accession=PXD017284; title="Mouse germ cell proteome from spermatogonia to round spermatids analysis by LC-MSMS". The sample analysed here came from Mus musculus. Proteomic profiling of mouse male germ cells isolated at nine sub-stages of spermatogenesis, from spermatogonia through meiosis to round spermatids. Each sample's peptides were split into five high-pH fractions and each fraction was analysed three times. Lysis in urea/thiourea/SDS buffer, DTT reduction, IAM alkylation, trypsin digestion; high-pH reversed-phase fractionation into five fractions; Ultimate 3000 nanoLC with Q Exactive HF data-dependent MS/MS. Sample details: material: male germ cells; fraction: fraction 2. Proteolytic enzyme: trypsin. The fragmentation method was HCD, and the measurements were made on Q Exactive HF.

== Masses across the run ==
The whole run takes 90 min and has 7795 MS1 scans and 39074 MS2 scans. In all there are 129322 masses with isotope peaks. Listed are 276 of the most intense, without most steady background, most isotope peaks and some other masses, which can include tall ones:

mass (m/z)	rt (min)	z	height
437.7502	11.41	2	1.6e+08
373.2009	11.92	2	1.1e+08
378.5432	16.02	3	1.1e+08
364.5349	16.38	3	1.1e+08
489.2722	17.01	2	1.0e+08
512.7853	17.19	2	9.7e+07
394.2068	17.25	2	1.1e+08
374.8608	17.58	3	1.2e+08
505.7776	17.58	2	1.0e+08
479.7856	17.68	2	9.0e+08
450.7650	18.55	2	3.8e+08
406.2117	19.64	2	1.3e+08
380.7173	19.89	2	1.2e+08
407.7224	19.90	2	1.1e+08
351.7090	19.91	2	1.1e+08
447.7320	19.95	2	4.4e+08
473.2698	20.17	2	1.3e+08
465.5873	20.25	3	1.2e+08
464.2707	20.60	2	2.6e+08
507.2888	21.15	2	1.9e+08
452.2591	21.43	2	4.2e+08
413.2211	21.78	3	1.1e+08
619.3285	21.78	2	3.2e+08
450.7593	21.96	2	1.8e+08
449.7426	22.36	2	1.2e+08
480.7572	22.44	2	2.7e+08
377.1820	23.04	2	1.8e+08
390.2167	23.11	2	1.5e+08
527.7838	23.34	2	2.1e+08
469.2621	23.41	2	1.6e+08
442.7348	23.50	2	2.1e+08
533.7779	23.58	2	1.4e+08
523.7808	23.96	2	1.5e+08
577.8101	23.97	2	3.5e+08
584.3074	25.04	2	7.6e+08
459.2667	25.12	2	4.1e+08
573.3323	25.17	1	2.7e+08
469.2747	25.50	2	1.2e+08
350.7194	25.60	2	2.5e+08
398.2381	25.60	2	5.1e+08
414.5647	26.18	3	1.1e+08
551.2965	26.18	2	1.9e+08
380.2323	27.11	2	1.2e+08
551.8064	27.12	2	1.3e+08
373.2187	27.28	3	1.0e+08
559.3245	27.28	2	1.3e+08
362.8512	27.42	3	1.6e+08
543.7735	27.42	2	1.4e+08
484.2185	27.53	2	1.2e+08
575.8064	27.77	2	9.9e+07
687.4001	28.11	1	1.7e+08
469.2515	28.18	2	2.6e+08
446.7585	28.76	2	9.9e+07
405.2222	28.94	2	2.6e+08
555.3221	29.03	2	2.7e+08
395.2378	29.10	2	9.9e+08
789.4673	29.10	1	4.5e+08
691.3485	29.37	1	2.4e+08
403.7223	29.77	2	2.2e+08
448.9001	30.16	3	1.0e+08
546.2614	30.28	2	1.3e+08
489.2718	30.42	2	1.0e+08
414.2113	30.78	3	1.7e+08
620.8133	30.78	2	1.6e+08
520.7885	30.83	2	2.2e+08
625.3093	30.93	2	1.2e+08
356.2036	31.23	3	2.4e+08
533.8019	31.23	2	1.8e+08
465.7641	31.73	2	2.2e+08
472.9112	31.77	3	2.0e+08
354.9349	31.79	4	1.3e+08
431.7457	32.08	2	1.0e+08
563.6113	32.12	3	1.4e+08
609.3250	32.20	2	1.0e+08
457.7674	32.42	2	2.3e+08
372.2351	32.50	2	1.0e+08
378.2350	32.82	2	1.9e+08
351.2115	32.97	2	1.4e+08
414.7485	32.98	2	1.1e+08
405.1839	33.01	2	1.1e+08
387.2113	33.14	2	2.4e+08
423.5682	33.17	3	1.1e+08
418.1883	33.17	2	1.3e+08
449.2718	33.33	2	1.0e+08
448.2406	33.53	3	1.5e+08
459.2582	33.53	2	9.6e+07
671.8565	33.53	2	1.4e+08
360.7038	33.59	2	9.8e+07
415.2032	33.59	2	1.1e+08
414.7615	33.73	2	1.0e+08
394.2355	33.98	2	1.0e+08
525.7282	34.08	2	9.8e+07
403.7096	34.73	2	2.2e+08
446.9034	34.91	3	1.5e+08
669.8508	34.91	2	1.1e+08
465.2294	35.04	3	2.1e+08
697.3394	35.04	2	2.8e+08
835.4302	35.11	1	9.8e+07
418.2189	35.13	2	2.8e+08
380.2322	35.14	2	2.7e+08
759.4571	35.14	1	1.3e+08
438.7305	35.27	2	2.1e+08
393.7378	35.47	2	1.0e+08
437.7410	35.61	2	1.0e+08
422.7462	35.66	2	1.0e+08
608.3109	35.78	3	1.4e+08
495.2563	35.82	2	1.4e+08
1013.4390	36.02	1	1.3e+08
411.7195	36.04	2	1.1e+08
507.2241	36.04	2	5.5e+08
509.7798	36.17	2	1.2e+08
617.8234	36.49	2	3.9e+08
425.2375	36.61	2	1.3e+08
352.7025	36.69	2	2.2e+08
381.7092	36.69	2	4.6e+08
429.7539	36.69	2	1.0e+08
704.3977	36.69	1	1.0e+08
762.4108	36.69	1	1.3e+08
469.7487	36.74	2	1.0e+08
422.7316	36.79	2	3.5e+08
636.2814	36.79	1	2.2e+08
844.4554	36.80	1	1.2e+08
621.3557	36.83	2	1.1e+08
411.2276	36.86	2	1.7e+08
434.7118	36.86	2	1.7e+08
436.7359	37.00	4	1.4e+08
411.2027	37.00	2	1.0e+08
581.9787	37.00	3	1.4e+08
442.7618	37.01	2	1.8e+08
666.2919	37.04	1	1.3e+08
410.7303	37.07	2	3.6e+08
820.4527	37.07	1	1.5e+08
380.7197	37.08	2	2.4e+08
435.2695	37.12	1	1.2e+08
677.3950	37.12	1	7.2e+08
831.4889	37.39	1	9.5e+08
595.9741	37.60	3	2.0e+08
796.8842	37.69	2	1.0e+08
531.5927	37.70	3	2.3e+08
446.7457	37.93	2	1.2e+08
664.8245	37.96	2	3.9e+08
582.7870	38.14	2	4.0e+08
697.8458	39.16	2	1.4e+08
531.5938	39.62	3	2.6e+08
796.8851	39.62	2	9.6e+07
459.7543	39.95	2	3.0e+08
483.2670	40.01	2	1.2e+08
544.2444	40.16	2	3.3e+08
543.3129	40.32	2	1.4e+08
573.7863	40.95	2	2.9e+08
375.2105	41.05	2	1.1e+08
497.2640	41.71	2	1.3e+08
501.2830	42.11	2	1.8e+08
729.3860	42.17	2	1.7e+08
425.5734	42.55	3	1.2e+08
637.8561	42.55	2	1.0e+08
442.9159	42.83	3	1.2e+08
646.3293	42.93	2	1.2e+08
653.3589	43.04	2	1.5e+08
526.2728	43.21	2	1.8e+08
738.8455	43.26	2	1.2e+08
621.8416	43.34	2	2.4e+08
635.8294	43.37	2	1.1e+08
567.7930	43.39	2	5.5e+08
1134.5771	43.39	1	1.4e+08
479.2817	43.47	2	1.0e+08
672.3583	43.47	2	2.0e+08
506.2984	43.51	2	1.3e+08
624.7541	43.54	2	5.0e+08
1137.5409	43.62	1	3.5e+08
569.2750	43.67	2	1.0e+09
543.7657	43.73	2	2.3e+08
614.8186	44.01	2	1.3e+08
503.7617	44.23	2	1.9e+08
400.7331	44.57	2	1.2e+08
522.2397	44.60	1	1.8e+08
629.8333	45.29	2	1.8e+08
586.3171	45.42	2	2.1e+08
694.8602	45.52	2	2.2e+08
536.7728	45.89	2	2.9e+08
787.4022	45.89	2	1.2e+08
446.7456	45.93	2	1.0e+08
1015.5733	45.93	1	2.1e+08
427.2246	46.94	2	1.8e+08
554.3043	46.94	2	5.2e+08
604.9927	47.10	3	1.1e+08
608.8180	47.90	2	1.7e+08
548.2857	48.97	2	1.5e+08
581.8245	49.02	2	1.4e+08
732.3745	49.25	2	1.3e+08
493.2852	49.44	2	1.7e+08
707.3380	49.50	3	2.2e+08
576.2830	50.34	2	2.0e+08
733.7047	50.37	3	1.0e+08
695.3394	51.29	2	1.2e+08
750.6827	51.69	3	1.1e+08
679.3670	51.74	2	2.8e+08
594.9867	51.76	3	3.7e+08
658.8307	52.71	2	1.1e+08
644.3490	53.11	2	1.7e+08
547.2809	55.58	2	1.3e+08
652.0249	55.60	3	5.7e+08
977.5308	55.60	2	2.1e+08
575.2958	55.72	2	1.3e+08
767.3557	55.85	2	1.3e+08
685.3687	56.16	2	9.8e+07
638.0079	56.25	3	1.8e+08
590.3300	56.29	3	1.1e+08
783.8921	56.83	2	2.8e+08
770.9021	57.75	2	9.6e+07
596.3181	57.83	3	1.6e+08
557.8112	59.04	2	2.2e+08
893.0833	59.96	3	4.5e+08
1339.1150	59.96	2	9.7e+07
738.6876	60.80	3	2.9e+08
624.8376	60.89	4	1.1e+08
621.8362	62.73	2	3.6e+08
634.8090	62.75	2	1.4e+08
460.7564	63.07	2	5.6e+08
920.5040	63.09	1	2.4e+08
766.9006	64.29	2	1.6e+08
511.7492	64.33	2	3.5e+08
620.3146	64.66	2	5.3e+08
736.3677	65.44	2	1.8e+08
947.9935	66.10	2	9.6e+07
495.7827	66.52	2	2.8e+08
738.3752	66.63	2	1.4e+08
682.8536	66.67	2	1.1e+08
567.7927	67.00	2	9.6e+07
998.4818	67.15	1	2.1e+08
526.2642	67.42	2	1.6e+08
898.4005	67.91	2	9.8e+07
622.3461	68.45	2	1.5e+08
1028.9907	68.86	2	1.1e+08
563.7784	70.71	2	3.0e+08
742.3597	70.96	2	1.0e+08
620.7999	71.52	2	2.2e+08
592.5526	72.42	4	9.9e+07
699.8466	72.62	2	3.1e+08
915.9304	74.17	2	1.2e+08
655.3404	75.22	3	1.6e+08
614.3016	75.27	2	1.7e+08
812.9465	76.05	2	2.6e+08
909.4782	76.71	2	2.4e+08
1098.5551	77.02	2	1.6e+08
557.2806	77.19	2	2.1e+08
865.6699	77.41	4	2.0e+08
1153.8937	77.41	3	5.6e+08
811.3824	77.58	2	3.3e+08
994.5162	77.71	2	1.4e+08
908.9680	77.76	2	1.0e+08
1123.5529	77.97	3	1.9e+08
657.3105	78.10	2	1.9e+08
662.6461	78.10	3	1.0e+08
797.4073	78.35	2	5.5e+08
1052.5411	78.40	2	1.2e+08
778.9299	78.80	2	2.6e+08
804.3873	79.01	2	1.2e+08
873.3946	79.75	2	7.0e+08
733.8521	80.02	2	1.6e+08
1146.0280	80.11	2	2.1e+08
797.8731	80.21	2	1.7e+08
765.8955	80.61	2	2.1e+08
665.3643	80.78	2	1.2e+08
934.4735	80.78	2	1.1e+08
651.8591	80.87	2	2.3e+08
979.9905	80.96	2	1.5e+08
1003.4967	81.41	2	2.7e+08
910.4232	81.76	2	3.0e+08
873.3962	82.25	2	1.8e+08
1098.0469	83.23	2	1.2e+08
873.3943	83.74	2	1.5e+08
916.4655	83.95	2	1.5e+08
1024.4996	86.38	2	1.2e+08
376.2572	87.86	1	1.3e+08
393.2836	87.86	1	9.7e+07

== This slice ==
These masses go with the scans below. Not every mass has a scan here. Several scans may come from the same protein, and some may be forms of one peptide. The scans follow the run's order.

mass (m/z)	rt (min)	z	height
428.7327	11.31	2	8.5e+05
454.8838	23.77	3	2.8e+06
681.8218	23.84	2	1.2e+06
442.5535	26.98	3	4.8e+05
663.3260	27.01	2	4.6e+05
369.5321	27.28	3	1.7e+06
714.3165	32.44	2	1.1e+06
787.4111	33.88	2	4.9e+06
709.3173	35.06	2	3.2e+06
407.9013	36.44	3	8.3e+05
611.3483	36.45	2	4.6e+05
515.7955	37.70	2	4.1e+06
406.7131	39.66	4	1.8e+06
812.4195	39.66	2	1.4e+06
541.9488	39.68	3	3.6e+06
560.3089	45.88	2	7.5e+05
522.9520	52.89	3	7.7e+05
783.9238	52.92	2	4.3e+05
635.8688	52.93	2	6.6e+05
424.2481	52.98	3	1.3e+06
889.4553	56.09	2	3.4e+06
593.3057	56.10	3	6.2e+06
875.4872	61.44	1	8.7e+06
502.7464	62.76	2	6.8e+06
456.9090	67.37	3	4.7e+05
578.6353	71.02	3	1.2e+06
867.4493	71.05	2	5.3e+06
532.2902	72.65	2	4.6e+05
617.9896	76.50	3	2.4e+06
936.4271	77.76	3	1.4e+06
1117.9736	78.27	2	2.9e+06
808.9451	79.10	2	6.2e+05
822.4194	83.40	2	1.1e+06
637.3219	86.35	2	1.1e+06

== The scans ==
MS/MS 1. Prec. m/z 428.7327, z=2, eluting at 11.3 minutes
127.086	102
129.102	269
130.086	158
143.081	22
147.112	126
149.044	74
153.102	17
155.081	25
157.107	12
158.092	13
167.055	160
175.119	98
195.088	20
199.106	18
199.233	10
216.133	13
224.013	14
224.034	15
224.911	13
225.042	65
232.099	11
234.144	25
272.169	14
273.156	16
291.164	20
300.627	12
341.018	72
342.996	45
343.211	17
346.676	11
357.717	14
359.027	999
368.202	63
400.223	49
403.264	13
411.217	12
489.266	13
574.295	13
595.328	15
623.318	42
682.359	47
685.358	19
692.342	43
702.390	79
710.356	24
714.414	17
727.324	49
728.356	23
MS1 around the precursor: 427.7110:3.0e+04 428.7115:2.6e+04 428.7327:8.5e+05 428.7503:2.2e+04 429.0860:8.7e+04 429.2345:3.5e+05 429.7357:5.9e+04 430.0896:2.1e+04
ID: GPGRPTGSK - near certain
Fragment matches:
* 127.09 = a2
* 129.10 = y1-H2O
* 130.09 = y1-NH3
* 147.11 = y1
* 155.08 = b2
* 216.13 = y2-H2O
* 234.14 = y2
* 273.16 = y3-H2O
* 291.16 = y3
* 346.68 = b8-H2O++
* 368.20 = b4
* 400.22 = y8++
* 489.27 = y5
* 595.33 = a7
* 623.32 = b7
* 682.36 = a8
* 685.36 = y7-NH3
* 692.34 = b8-H2O
* 702.39 = y7
* 710.36 = b8

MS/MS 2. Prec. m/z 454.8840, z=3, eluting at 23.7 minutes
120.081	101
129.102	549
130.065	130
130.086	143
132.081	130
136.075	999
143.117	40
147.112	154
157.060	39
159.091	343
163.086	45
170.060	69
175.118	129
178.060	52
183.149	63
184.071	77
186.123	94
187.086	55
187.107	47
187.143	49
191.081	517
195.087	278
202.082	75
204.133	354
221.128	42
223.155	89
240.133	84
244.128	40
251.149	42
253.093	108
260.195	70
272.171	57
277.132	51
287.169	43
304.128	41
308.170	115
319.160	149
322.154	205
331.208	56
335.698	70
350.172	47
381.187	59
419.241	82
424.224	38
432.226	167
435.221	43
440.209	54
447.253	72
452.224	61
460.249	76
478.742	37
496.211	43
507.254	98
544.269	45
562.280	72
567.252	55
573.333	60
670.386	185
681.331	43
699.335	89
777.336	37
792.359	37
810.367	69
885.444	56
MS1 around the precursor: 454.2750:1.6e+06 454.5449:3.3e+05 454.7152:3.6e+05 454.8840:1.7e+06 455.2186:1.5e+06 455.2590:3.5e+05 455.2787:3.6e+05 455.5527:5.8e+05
ID: YWGSGLHDKN[Deamidated]GK - near certain
Fragment matches:
* 129.10 = y1-H2O
* 130.09 = y1-NH3
* 136.08 = Imm-Y
* 147.11 = y1
* 159.09 = Imm-W
* 184.07 = int. GSG-H2O
* 186.12 = y2-H2O
* 187.11 = y2-NH3
* 202.08 = int. GSG
* 204.13 = y2
* 308.17 = int. GLH
* 319.16 = y3
* 322.15 = a2
* 350.17 = y6++
* 381.19 = int. HDK
* 435.22 = y8++
* 447.25 = y4
* 478.74 = y9++
* 496.21 = int. HDKN[Deamidated]
* 507.25 = y10++
* 544.27 = y5-H2O
* 562.28 = y5
* 681.33 = y6-H2O
* 699.34 = y6

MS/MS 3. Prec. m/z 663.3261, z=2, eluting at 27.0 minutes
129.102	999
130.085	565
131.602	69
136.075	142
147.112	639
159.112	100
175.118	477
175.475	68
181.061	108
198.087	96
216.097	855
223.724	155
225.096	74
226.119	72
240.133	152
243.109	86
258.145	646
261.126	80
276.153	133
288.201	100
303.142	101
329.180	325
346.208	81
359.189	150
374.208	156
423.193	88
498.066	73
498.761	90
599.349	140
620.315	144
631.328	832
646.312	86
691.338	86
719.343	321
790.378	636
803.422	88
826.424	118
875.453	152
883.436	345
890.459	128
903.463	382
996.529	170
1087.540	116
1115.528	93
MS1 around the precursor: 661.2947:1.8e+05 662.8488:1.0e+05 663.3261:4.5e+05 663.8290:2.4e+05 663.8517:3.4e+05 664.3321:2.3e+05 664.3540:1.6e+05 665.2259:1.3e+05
ID: YRDNVAALM[Oxidation]EK - near certain
Fragment matches:
* 129.10 = y1-H2O
* 130.09 = y1-NH3
* 136.08 = Imm-Y
* 147.11 = y1
* 258.15 = y2-H2O
* 276.15 = y2
* 303.14 = b2-NH3
* 359.19 = y3-CH4SO
* 631.33 = parent-CH4SO++
* 719.34 = b6
* 790.38 = b7
* 903.46 = b8

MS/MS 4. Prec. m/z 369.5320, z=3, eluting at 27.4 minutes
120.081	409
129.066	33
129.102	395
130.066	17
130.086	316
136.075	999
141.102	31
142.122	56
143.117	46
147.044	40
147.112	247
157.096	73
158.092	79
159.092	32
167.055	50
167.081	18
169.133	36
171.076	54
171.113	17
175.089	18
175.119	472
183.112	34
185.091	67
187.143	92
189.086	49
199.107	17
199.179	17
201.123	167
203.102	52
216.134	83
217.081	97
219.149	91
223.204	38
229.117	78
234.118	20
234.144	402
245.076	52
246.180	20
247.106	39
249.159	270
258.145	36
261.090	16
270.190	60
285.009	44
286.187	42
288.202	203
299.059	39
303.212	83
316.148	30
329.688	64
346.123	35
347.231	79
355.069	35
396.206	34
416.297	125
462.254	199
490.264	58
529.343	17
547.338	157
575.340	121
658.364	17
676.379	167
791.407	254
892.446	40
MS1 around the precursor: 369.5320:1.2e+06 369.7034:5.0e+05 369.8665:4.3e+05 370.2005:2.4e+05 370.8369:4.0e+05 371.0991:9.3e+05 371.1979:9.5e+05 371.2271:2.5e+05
ID: ITTDEMIKR - near certain
Fragment matches:
* 158.09 = y1-NH3
* 175.12 = y1
* 187.14 = a2
* 286.19 = y2-NH3
* 303.21 = y2
* 329.69 = y5-H2O++
* 346.12 = int. TDE
* 396.21 = y6++
* 416.30 = y3
* 547.34 = y4
* 658.36 = y5-H2O
* 676.38 = y5
* 791.41 = y6
* 892.45 = y7

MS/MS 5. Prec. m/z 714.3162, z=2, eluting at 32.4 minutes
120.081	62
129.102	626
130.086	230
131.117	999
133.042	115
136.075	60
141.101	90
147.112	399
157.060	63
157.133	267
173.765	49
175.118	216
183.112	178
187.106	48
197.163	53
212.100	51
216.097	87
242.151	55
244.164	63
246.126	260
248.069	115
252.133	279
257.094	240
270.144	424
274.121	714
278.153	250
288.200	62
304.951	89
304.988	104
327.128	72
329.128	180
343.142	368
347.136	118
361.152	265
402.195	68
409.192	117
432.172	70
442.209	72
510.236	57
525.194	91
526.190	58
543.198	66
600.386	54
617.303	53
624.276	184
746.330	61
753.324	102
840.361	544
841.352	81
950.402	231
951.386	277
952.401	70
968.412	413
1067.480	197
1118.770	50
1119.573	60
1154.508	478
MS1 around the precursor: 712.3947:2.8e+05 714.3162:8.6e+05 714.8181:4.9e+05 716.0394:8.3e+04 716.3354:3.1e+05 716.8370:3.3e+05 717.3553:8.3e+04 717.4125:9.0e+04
ID: LC[Carbamidomethyl]SVQSENTMMK - near certain
Fragment matches:
* 129.10 = y1-H2O
* 130.09 = y1-NH3
* 133.04 = Imm-C(cam)
* 147.11 = y1
* 187.11 = int. SV
* 216.10 = int. QS
* 246.13 = a2
* 248.07 = int. C[Carbamidomethyl]S
* 274.12 = b2
* 278.15 = y2
* 329.13 = int. C[Carbamidomethyl]SV-H2O
* 343.14 = b3-H2O
* 347.14 = int. C[Carbamidomethyl]SV
* 361.15 = b3
* 402.20 = int. SVQS
* 409.19 = y3
* 432.17 = int. SENT
* 442.21 = b4-H2O
* 510.24 = y4
* 624.28 = y5
* 753.32 = y6
* 840.36 = y7
* 950.40 = y8-H2O
* 951.39 = y8-NH3
* 968.41 = y8
* 1067.48 = y9
* 1154.51 = y10

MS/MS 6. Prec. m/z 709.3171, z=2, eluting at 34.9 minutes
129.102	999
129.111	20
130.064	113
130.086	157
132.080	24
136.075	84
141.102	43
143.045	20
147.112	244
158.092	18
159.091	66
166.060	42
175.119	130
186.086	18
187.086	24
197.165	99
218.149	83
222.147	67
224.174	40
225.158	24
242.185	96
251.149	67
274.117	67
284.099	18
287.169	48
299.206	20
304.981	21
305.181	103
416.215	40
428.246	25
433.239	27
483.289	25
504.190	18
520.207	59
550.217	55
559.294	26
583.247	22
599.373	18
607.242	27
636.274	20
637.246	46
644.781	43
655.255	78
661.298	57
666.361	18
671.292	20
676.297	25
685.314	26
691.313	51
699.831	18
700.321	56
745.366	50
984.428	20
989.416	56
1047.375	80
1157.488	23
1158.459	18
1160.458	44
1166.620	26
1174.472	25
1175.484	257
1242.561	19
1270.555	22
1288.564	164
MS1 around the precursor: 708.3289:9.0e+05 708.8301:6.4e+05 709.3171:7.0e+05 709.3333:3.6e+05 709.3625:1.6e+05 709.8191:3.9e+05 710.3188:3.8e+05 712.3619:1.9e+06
ID: KLGEMWSEQSAK with an aluminium ion in place of three protons (+23.958 Da); the site is not settled - very likely
Fragment matches:
* 129.10 = y1-H2O
* 130.09 = y1-NH3
* 147.11 = y1
* 159.09 = Imm-W
* 218.15 = y2
* 224.17 = b2-H2O
* 225.16 = b2-NH3
* 242.19 = b2
* 287.17 = y3-H2O
* 299.21 = b3
* 305.18 = y3
* 416.22 = y4-NH3
* 428.25 = b4
* 433.24 = y4
* 504.19 = int. GEMW
* 655.26 = y6-H2O
* 745.37 = b6

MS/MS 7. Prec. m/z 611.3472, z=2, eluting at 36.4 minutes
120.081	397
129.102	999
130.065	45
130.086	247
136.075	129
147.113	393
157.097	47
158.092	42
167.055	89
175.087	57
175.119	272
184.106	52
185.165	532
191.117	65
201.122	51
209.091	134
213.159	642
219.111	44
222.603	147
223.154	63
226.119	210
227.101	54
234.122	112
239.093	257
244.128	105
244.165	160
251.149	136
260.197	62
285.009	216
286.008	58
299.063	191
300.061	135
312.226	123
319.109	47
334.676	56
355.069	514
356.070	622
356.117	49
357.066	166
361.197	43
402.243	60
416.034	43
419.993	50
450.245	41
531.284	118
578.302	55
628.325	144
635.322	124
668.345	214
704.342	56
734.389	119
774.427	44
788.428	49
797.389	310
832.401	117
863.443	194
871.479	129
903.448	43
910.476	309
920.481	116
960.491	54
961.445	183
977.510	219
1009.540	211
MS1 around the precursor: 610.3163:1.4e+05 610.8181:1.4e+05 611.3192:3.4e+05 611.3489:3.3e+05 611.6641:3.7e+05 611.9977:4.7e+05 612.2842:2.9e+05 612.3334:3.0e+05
ID: VLVIEHENLR - near certain
Fragment matches:
* 158.09 = y1-NH3
* 175.12 = y1
* 185.17 = a2
* 213.16 = b2
* 312.23 = b3
* 334.68 = y5++
* 402.24 = y3
* 531.28 = y4
* 668.35 = y5
* 797.39 = y6
* 910.48 = y7
* 1009.54 = y8

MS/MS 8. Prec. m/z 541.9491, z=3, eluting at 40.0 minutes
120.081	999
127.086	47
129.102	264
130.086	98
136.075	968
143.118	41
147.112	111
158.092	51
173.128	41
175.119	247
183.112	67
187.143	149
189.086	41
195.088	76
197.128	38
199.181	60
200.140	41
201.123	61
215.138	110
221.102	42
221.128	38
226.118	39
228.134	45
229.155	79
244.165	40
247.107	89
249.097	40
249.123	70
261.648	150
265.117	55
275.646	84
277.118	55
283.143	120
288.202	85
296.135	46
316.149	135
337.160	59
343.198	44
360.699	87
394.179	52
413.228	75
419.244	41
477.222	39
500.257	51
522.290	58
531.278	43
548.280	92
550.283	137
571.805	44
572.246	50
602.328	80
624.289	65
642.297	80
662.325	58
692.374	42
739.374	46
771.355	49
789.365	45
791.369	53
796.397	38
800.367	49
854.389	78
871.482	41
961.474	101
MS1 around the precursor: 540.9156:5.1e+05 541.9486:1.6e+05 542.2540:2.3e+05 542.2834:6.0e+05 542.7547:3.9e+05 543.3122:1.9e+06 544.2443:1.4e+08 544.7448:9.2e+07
ID: RQQHLGLEQDMLR - near certain
Fragment matches:
* 158.09 = y1-NH3
* 175.12 = y1
* 275.65 = b4++
* 288.20 = y2
* 360.70 = b6++
* 413.23 = b3
* 419.24 = y3
* 522.29 = a4
* 550.28 = b4
* 662.33 = y5
* 791.37 = y6
* 961.47 = y8

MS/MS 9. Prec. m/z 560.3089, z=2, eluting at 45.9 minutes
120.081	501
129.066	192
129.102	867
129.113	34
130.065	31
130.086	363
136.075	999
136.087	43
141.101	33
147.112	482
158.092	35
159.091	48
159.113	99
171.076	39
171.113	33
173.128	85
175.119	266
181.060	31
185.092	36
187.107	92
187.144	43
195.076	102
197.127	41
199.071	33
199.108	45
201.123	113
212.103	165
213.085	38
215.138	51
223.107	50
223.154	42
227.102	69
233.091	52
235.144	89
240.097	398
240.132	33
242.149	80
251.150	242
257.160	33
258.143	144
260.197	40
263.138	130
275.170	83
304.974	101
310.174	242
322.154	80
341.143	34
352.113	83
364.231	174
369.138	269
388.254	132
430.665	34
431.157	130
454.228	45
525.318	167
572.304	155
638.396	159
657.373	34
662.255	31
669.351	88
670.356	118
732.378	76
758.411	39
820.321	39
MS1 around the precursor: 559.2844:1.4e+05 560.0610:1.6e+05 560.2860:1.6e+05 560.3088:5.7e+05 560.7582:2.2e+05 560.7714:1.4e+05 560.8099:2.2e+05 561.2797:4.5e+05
ID: [Gln->pyro-Glu]-QQEIIHLQK - near certain
Fragment matches:
* 129.10 = y1-H2O
* 130.09 = y1-NH3
* 147.11 = y1
* 212.10 = a2
* 240.10 = b2
* 257.16 = y2-H2O
* 258.14 = y2-NH3
* 275.17 = y2
* 341.14 = a3
* 352.11 = b3-NH3
* 364.23 = int. IIH
* 369.14 = b3
* 388.25 = y3
* 525.32 = y4
* 638.40 = y5

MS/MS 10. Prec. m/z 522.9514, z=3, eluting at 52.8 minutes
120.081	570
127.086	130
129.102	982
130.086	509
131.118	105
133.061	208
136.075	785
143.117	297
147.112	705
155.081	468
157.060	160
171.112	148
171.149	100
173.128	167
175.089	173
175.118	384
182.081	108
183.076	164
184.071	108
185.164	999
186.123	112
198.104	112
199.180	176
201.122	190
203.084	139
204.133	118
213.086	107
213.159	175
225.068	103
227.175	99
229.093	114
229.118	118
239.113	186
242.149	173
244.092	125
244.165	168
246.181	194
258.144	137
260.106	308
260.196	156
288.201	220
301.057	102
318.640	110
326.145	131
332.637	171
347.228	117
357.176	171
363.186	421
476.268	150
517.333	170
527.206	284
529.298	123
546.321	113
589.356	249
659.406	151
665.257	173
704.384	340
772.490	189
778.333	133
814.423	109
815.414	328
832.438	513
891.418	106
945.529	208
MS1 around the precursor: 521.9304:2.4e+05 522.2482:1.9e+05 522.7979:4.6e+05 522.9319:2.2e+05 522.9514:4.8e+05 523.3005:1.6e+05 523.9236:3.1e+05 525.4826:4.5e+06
ID: QAETDHLLLQASLK - very likely
Fragment matches:
* 129.10 = y1-H2O
* 130.09 = y1-NH3
* 147.11 = y1
* 183.08 = b2-NH3
* 201.12 = y4-NH3++
* 260.20 = y2
* 332.64 = b6-H2O++
* 347.23 = y3
* 527.21 = b5-H2O
* 529.30 = y5-NH3
* 546.32 = y5
* 659.41 = y6
* 772.49 = y7
* 778.33 = b7-NH3
* 891.42 = b8-NH3

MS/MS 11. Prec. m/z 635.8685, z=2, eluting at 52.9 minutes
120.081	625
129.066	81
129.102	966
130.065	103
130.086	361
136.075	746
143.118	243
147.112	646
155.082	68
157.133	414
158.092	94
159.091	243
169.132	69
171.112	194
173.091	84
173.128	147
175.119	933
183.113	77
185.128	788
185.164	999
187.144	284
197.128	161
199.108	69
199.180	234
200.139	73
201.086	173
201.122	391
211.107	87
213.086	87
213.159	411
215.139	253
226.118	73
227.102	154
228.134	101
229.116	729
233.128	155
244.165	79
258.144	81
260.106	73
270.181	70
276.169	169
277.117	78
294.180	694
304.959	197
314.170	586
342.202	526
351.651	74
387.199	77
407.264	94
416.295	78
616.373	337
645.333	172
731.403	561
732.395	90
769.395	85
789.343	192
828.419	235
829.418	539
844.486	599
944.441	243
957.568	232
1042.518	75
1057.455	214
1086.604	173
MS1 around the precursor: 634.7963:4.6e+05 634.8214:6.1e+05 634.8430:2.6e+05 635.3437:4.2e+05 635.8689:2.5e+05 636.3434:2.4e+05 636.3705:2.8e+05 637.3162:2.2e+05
ID: LAEIIDAELKR - near certain
Fragment matches:
* 157.13 = a2
* 158.09 = y1-NH3
* 175.12 = y1
* 185.13 = b2
* 314.17 = b3
* 342.20 = int. IID
* 416.30 = y3
* 616.37 = y5
* 731.40 = y6
* 844.49 = y7
* 957.57 = y8
* 1086.60 = y9

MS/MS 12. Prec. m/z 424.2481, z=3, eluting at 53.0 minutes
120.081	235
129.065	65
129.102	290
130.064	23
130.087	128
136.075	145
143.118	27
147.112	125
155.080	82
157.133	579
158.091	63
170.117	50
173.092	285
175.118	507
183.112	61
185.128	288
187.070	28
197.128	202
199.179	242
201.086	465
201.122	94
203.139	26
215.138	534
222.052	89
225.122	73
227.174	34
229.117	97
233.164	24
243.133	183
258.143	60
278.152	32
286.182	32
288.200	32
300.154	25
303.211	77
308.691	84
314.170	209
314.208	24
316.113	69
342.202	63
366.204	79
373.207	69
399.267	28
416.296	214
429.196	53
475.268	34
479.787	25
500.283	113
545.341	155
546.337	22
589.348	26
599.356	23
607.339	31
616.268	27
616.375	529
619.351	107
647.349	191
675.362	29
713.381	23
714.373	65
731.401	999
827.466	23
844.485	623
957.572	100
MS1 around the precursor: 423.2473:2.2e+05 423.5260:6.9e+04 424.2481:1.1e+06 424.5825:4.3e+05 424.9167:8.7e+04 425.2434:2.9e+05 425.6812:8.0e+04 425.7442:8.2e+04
The same neutral mass as scan 11, at another charge and at about the same time. The peaks in common include that scan's b2, b3, y1, y3, y5, y6, y7 and y8.
ID: LAEIIDAELKR - near certain
Fragment matches:
* 157.13 = a2
* 158.09 = y1-NH3
* 173.09 = int. AE-CO
* 175.12 = y1
* 185.13 = b2
* 187.07 = int. DA
* 199.18 = int. II-CO
* 201.09 = int. AE
* 201.12 = int. ID-CO
* 215.14 = int. EI-CO
* 225.12 = int. EI-H2O
* 227.17 = int. II
* 229.12 = int. ID
* 243.13 = int. EI
* 300.15 = int. IDA
* 303.21 = y2
* 308.69 = y5++
* 314.17 = b3
* 316.11 = int. DAE
* 342.20 = int. IID
* 366.20 = y6++
* 399.27 = y3-NH3
* 416.30 = y3
* 429.20 = int. IDAE
* 545.34 = y4
* 616.38 = y5
* 714.37 = y6-NH3
* 731.40 = y6
* 827.47 = y7-NH3
* 844.49 = y7
* 957.57 = y8

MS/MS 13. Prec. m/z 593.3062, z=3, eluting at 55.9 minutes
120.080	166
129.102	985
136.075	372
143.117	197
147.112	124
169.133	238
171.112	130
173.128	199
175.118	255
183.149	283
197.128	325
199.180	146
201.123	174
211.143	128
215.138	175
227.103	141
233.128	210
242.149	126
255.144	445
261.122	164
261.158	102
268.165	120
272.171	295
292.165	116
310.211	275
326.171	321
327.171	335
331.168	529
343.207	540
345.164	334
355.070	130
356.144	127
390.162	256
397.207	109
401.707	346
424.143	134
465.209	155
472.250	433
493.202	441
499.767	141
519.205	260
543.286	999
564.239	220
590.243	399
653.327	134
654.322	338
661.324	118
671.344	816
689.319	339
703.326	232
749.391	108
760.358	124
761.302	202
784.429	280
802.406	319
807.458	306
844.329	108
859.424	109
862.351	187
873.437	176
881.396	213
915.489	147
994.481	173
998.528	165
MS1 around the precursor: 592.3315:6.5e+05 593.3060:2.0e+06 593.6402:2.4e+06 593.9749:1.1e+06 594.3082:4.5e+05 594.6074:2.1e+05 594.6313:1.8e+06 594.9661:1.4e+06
ID: YKPYEEALLQAEAPR - near certain
Fragment matches:
* 136.08 = Imm-Y
* 175.12 = y1
* 255.14 = y2-NH3
* 272.17 = y2
* 292.17 = b2
* 327.17 = y6-H2O++
* 343.21 = y3
* 390.16 = int. PYE
* 472.25 = y4
* 519.21 = int. PYEE
* 543.29 = y5
* 590.24 = int. PYEEA
* 654.32 = y6-NH3
* 671.34 = y6
* 703.33 = int. PYEEAL
* 784.43 = y7
* 802.41 = b14++
* 881.40 = b7
* 994.48 = b8

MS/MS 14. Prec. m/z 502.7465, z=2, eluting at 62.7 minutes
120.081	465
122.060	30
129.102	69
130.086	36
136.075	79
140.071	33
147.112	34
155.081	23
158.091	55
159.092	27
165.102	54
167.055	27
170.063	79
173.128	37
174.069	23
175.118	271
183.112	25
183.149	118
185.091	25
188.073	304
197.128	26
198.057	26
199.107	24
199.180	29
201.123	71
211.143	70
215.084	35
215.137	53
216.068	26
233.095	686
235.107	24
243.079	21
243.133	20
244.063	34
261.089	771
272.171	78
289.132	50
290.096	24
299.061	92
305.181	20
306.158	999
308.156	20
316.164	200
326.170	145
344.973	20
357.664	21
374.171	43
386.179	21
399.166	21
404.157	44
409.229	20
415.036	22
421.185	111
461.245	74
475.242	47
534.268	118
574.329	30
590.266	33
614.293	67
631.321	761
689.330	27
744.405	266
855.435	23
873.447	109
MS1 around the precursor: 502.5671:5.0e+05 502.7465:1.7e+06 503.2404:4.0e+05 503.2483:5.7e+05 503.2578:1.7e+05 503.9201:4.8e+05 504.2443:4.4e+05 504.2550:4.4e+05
ID: MELPLDMR - near certain
Fragment matches:
* 158.09 = y1-NH3
* 175.12 = y1
* 183.15 = int. LP-CO
* 211.14 = int. LP
* 215.14 = int. EL-CO
* 233.10 = a2
* 243.08 = b2-H2O
* 243.13 = int. EL
* 261.09 = b2
* 289.13 = y2-NH3
* 306.16 = y2
* 316.16 = y5++
* 326.17 = int. PLD
* 374.17 = b3
* 404.16 = y3-NH3
* 421.19 = y3
* 534.27 = y4
* 614.29 = y5-NH3
* 631.32 = y5
* 744.41 = y6
* 855.44 = y7-H2O
* 873.45 = y7

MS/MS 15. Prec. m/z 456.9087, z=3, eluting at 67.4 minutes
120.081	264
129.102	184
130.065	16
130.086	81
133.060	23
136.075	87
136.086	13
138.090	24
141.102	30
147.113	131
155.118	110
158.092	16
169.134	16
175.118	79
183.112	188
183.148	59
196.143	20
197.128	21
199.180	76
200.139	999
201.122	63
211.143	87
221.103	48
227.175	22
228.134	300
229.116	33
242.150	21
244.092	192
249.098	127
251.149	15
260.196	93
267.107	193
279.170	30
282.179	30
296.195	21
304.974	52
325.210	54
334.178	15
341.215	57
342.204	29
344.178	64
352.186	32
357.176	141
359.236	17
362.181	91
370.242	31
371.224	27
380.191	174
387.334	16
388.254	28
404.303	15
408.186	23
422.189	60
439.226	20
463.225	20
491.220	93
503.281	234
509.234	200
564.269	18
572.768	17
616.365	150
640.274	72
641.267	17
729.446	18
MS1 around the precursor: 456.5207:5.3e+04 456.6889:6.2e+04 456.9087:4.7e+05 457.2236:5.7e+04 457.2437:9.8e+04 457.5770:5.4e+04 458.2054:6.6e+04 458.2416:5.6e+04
ID: EHLEMLIDQLK - near certain
Fragment matches:
* 129.10 = y1-H2O
* 130.09 = y1-NH3
* 147.11 = y1
* 249.10 = b2-H2O
* 260.20 = y2
* 267.11 = b2
* 342.20 = int. LID
* 357.18 = int. IDQ
* 362.18 = b3-H2O
* 370.24 = y3-H2O
* 371.22 = y3-NH3
* 380.19 = b3
* 388.25 = y3
* 491.22 = b4-H2O
* 503.28 = y4
* 509.23 = b4
* 616.37 = y5
* 640.27 = b5
* 729.45 = y6

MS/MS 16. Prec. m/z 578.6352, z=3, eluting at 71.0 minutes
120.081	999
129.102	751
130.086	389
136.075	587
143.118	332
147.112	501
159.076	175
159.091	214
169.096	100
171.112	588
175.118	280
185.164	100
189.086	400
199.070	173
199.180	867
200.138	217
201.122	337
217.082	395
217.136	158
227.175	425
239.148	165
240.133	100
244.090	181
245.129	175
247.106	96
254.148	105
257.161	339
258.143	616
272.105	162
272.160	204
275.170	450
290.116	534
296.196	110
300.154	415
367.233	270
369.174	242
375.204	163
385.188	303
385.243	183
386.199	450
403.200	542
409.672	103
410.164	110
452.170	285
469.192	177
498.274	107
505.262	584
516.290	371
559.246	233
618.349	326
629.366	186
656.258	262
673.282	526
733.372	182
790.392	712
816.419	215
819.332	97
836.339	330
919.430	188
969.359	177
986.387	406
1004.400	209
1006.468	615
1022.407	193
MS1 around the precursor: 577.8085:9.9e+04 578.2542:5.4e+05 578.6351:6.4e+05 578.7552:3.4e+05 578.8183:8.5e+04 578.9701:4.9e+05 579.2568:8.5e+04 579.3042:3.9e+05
ID: LLSAMLVSEGDLTEQK - near certain
Fragment matches:
* 129.10 = y1-H2O
* 130.09 = y1-NH3
* 147.11 = y1
* 199.18 = a2
* 227.18 = b2
* 254.15 = int. LSA-H2O
* 257.16 = y2-H2O
* 258.14 = y2-NH3
* 272.11 = int. SAM-H2O
* 272.16 = int. LSA
* 275.17 = y2
* 290.12 = int. SAM
* 296.20 = b3-H2O
* 367.23 = b4-H2O
* 385.24 = b4
* 386.20 = y3-H2O
* 403.20 = int. LSAM
* 498.27 = b5-H2O
* 505.26 = y4
* 516.29 = b5
* 618.35 = y5
* 629.37 = b6
* 733.37 = y6
* 790.39 = y7
* 919.43 = y8
* 1006.47 = y9

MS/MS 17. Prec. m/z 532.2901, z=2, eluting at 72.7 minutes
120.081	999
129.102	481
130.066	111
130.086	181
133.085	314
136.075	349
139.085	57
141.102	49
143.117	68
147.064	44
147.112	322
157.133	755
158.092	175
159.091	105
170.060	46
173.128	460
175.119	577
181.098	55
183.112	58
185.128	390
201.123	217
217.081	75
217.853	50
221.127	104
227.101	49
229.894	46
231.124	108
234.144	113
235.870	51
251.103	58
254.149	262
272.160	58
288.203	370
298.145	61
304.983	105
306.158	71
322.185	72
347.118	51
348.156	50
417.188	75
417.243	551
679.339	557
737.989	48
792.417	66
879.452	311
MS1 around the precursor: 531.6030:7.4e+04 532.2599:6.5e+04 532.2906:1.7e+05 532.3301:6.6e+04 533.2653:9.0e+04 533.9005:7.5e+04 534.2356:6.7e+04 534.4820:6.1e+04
ID: ALSIFN[Deamidated]ELR - near certain
Fragment matches:
* 120.08 = Imm-F
* 157.13 = a2
* 158.09 = y1-NH3
* 173.13 = int. LS-CO
* 175.12 = y1
* 183.11 = int. LS-H2O
* 185.13 = b2
* 201.12 = int. LS
* 254.15 = b3-H2O
* 272.16 = b3
* 288.20 = y2
* 417.24 = y3
* 679.34 = y5
* 792.42 = y6
* 879.45 = y7

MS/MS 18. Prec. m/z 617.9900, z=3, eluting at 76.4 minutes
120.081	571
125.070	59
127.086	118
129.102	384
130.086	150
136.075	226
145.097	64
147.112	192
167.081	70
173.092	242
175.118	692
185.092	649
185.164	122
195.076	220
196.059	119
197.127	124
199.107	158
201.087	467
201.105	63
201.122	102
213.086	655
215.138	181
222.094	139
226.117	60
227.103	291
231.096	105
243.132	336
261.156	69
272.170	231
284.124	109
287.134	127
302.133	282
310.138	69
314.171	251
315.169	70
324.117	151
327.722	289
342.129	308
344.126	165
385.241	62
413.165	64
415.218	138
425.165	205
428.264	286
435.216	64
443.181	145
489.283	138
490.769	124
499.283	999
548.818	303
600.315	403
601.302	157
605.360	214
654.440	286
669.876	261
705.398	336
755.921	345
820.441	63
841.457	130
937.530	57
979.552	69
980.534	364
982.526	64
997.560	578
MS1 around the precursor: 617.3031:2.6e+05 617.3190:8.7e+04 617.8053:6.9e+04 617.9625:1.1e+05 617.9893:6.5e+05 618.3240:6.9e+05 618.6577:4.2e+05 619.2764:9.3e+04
ID: DPETAELVPMDLIRPR - near certain
Fragment matches:
* 145.10 = int. TA-CO
* 173.09 = int. TA
* 175.12 = y1
* 185.09 = a2
* 195.08 = b2-H2O
* 197.13 = int. VP
* 199.11 = int. PE-CO
* 201.09 = int. AE
* 213.09 = b2
* 215.14 = int. EL-CO
* 227.10 = int. PE
* 231.10 = int. ET
* 243.13 = int. EL
* 272.17 = y2
* 284.12 = int. ETA-H2O
* 302.13 = int. ETA
* 314.17 = int. AEL
* 324.12 = b3-H2O
* 327.72 = y5++
* 342.13 = b3
* 344.13 = int. PMD
* 385.24 = y6++
* 415.22 = int. TAEL
* 425.17 = b4-H2O
* 443.18 = b4
* 490.77 = y8-NH3++
* 499.28 = y8++
* 548.82 = y9++
* 605.36 = y10++
* 654.44 = y5
* 669.88 = y11++
* 705.40 = y12++
* 755.92 = y13++
* 820.44 = y14++
* 979.55 = y8-H2O
* 980.53 = y8-NH3
* 997.56 = y8

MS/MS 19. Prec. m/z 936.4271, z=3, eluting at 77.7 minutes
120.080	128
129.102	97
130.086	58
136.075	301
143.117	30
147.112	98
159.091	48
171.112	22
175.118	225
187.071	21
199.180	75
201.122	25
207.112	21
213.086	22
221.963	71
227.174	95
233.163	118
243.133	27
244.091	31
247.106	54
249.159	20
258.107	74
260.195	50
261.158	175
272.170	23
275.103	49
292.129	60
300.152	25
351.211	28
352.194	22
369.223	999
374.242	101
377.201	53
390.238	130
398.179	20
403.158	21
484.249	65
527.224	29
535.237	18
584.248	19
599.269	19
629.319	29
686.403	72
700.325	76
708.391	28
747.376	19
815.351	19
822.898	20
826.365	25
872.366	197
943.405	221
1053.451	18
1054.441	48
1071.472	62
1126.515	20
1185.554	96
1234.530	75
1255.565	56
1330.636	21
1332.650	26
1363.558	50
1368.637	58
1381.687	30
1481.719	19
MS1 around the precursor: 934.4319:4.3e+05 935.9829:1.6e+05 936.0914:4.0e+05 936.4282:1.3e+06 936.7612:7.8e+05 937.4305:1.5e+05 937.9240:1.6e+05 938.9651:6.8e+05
ID: FILVNC[Carbamidomethyl]PWNEGIEYQAGDTDDPPR picked at isotope +1 - near certain
Fragment matches:
* 120.08 = Imm-F
* 136.08 = Imm-Y
* 143.12 = int. GI-CO
* 159.09 = Imm-W
* 171.11 = int. GI
* 175.12 = y1
* 187.07 = int. EG
* 199.18 = int. IL-CO
* 213.09 = int. DP
* 227.17 = int. IL
* 233.16 = a2
* 243.13 = int. IE
* 244.09 = int. NE
* 261.16 = b2
* 272.17 = y2
* 292.13 = int. YQ
* 300.15 = int. EGI
* 351.21 = y3-H2O
* 352.19 = y3-NH3
* 369.22 = y3
* 374.24 = b3
* 398.18 = int. PWN
* 484.25 = y4
* 527.22 = y10-H2O++
* 599.27 = y5
* 700.33 = y6
* 747.38 = b6
* 815.35 = y7
* 872.37 = y8
* 943.41 = y9
* 1053.45 = y10-H2O
* 1054.44 = y10-NH3
* 1071.47 = y10
* 1234.53 = y11
* 1330.64 = b11
* 1363.56 = y12

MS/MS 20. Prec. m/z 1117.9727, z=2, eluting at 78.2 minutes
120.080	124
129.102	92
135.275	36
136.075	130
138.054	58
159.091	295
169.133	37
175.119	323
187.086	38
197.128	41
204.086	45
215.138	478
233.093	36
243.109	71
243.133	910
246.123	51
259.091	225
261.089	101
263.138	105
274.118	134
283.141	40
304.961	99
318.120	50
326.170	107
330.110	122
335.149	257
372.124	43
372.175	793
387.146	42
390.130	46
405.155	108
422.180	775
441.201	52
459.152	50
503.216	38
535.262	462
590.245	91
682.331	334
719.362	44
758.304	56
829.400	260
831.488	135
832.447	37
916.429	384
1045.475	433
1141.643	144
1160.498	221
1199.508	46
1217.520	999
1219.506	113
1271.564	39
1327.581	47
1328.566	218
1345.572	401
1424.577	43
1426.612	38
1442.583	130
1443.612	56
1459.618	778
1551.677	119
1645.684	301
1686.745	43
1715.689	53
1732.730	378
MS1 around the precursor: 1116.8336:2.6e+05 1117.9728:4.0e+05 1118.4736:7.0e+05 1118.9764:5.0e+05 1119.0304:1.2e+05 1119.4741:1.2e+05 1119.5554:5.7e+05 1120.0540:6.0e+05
ID: LEEMSWNQGDESFFLSC[Carbamidomethyl]R - near certain
Fragment matches:
* 120.08 = Imm-F
* 159.09 = Imm-W
* 175.12 = y1
* 215.14 = a2
* 233.09 = int. EM-CO
* 243.11 = int. NQ
* 243.13 = b2
* 246.12 = int. SW-CO
* 259.09 = int. EE
* 261.09 = int. EM
* 274.12 = int. SW
* 318.12 = y2-NH3
* 335.15 = y2
* 372.12 = int. EEM-H2O
* 372.18 = b3
* 390.13 = int. EEM
* 405.16 = y3-NH3
* 422.18 = y3
* 503.22 = b4
* 535.26 = y4
* 590.25 = b5
* 682.33 = y5
* 829.40 = y6
* 916.43 = y7
* 1045.48 = y8
* 1160.50 = y9
* 1199.51 = y10-H2O
* 1217.52 = y10
* 1345.57 = y11
* 1442.58 = y12-NH3
* 1459.62 = y12
* 1645.68 = y13
* 1715.69 = y14-NH3
* 1732.73 = y14

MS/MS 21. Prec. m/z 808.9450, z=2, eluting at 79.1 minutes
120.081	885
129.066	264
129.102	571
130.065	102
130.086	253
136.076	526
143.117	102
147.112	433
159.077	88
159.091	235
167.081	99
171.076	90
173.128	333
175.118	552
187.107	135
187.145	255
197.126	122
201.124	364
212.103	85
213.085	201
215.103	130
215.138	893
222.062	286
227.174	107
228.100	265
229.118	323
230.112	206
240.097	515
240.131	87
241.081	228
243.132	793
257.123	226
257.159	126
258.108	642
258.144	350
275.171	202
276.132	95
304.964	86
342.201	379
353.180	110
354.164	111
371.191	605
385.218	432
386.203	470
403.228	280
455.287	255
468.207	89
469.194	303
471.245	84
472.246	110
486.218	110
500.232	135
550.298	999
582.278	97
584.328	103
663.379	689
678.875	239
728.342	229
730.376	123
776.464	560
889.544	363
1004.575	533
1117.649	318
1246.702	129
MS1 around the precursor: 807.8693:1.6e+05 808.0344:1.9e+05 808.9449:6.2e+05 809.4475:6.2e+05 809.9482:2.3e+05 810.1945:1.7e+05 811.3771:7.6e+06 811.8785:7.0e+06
ID: LEQELDIILFQQK - near certain
Fragment matches:
* 120.08 = Imm-F
* 129.10 = y1-H2O
* 130.09 = y1-NH3
* 147.11 = y1
* 201.12 = int. LD-CO
* 215.14 = a2
* 227.17 = int. II
* 229.12 = int. LD
* 230.11 = int. EQ-CO
* 240.10 = int. EQ-H2O
* 243.13 = b2
* 257.12 = int. QQ
* 257.16 = y2-H2O
* 258.11 = int. EQ
* 258.14 = y2-NH3
* 275.17 = y2
* 276.13 = int. FQ
* 342.20 = int. LDI
* 353.18 = b3-H2O
* 354.16 = b3-NH3
* 371.19 = b3
* 385.22 = y3-H2O
* 386.20 = y3-NH3
* 403.23 = y3
* 455.29 = int. LDII
* 471.25 = int. ELDI
* 486.22 = int. QELD
* 500.23 = b4
* 550.30 = y4
* 663.38 = y5
* 678.88 = y11-H2O++
* 728.34 = b6
* 776.46 = y6
* 889.54 = y7
* 1004.58 = y8
* 1117.65 = y9
* 1246.70 = y10

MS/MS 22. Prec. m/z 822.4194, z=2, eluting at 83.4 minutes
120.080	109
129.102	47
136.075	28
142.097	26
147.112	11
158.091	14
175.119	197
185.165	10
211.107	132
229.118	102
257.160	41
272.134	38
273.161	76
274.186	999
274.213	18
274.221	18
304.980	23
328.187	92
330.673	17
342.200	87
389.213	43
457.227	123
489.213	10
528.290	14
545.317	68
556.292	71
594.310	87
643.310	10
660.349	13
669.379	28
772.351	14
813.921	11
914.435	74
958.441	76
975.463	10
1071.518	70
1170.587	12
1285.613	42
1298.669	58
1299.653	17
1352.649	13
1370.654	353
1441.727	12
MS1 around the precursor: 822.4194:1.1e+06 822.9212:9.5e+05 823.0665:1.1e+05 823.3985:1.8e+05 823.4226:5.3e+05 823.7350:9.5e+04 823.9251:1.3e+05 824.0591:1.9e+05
ID: [Acetyl]-SVLDVLWEDRDVR - near certain
Fragment matches:
* 158.09 = y1-NH3
* 175.12 = y1
* 211.11 = b2-H2O
* 229.12 = b2
* 257.16 = y2-NH3
* 272.13 = int. DR
* 274.19 = y2
* 328.19 = int. VLD
* 342.20 = b3
* 389.21 = y3
* 457.23 = b4
* 528.29 = y4-NH3
* 545.32 = y4
* 556.29 = b5
* 594.31 = y9++
* 643.31 = y5-NH3
* 669.38 = b6
* 772.35 = y6-NH3
* 958.44 = y7-NH3
* 975.46 = y7
* 1071.52 = y8-NH3
* 1170.59 = y9-NH3
* 1285.61 = y10-NH3
* 1352.65 = b11-H2O
* 1370.65 = b11

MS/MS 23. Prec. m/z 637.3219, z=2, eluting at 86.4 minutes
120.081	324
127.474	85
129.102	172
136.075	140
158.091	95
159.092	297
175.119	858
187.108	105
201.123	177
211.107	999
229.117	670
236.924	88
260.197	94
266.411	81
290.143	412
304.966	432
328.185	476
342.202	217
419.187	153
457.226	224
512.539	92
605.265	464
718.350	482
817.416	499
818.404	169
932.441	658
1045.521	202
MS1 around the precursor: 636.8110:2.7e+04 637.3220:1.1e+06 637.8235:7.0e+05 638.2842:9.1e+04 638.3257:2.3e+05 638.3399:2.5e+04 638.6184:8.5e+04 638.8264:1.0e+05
Against scan 22, the neutral mass is about 370.19 Da lighter. Recurring here: that scan's b2, b3, b4 and y1. Shifted by that mass: scan 22's y7 to 605.27 (y4 here).
ID: [Acetyl]-SVLDVLWEDR - near certain
Fragment matches:
* 158.09 = y1-NH3
* 159.09 = Imm-W
* 175.12 = y1
* 201.12 = a2
* 211.11 = b2-H2O
* 229.12 = b2
* 290.14 = y2
* 328.19 = int. VLD
* 342.20 = b3
* 419.19 = y3
* 457.23 = b4
* 605.27 = y4
* 718.35 = y5
* 817.42 = y6
* 932.44 = y7
* 1045.52 = y8

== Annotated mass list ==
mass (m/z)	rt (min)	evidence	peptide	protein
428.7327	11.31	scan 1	GPGRPTGSK	Hmgb2
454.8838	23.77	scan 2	YWGSGLHDKN[Deamidated]GK	Vrk1
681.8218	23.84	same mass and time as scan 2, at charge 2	YWGSGLHDKN[Deamidated]GK	Vrk1
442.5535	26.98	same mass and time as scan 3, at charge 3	YRDNVAALM[Oxidation]EK	Vrk1
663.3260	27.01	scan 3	YRDNVAALM[Oxidation]EK	Vrk1
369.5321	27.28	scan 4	ITTDEMIKR	Pds5a
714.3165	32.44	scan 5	LC[Carbamidomethyl]SVQSENTMMK	Gcc2
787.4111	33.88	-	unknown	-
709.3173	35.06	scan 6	KLGEMWSEQSAK with an aluminium ion in place of three protons (+23.958 Da) (unlocalised)	Hmgb2
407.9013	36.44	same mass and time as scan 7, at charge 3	VLVIEHENLR	Gcc2
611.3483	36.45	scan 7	VLVIEHENLR	Gcc2
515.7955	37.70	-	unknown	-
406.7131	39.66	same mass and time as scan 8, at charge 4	RQQHLGLEQDMLR	Vrk1
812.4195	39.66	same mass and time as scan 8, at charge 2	RQQHLGLEQDMLR	Vrk1
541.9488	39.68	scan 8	RQQHLGLEQDMLR	Vrk1
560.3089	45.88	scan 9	[Gln->pyro-Glu]-QQEIIHLQK	Gcc2
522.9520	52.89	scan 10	QAETDHLLLQASLK	Gcc2
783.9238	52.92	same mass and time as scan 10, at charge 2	QAETDHLLLQASLK	Gcc2
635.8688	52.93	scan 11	LAEIIDAELKR	Nup62cl
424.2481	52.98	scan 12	LAEIIDAELKR	Nup62cl
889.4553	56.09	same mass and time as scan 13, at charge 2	YKPYEEALLQAEAPR	Sart3
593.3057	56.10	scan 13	YKPYEEALLQAEAPR	Sart3
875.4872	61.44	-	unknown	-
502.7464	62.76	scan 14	MELPLDMR	Cenpc
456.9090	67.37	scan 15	EHLEMLIDQLK	Gcc2
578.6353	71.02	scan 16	LLSAMLVSEGDLTEQK	Pds5a
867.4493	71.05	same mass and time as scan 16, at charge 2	LLSAMLVSEGDLTEQK	Pds5a
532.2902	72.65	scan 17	ALSIFN[Deamidated]ELR	Cdc23
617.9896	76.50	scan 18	DPETAELVPMDLIRPR	Cenpc
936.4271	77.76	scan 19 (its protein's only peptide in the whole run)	FILVNC[Carbamidomethyl]PWNEGIEYQAGDTDDPPR picked at isotope +1	Usp7 (rests on one peptide)
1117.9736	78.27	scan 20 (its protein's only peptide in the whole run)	LEEMSWNQGDESFFLSC[Carbamidomethyl]R	Dnajc24 (rests on one peptide)
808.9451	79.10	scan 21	LEQELDIILFQQK	Nup62cl
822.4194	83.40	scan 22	[Acetyl]-SVLDVLWEDRDVR	Bbs5
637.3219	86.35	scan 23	[Acetyl]-SVLDVLWEDR	Bbs5

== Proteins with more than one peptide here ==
- Scans 1 and 6: 2 peptides of High mobility group protein B2 (Hmgb2, P30681). These scans cover residues 128-139 and 174-182 of its 210 residues.
- Scans 2, 3 and 8: 3 peptides of Serine/threonine-protein kinase VRK1 (Vrk1, Q80X41). These scans cover residues 113-124, 278-288 and 414-426 of its 440 residues.
- Scans 4 and 16: 2 peptides of Sister chromatid cohesion protein PDS5 homolog A (Pds5a, Q6A026). These scans cover residues 35-43 and 862-877 of its 1332 residues.
- Scans 5, 7, 9, 10 and 15: 5 peptides of GRIP and coiled-coil domain-containing protein 2 (Gcc2, Q8CHG3). These scans cover residues 212-220, 891-900, 1229-1242, 1344-1354 and 1403-1414 of its 1680 residues.
- Scans 11, 12 and 21: 2 peptides of Nup62cl protein (Nup62cl, Q497V0). These scans cover residues 202-214 and 249-259 of its 335 residues.
- Scans 14 and 18: 2 peptides of Centromere protein C (Cenpc, P49452). These scans cover residues 773-780 and 792-807 of its 906 residues.
- Scans 22 and 23: 2 peptides of BBSome complex member BBS5 (Bbs5, Q9CZQ9). These scans cover residues 2-14 of its 341 residues.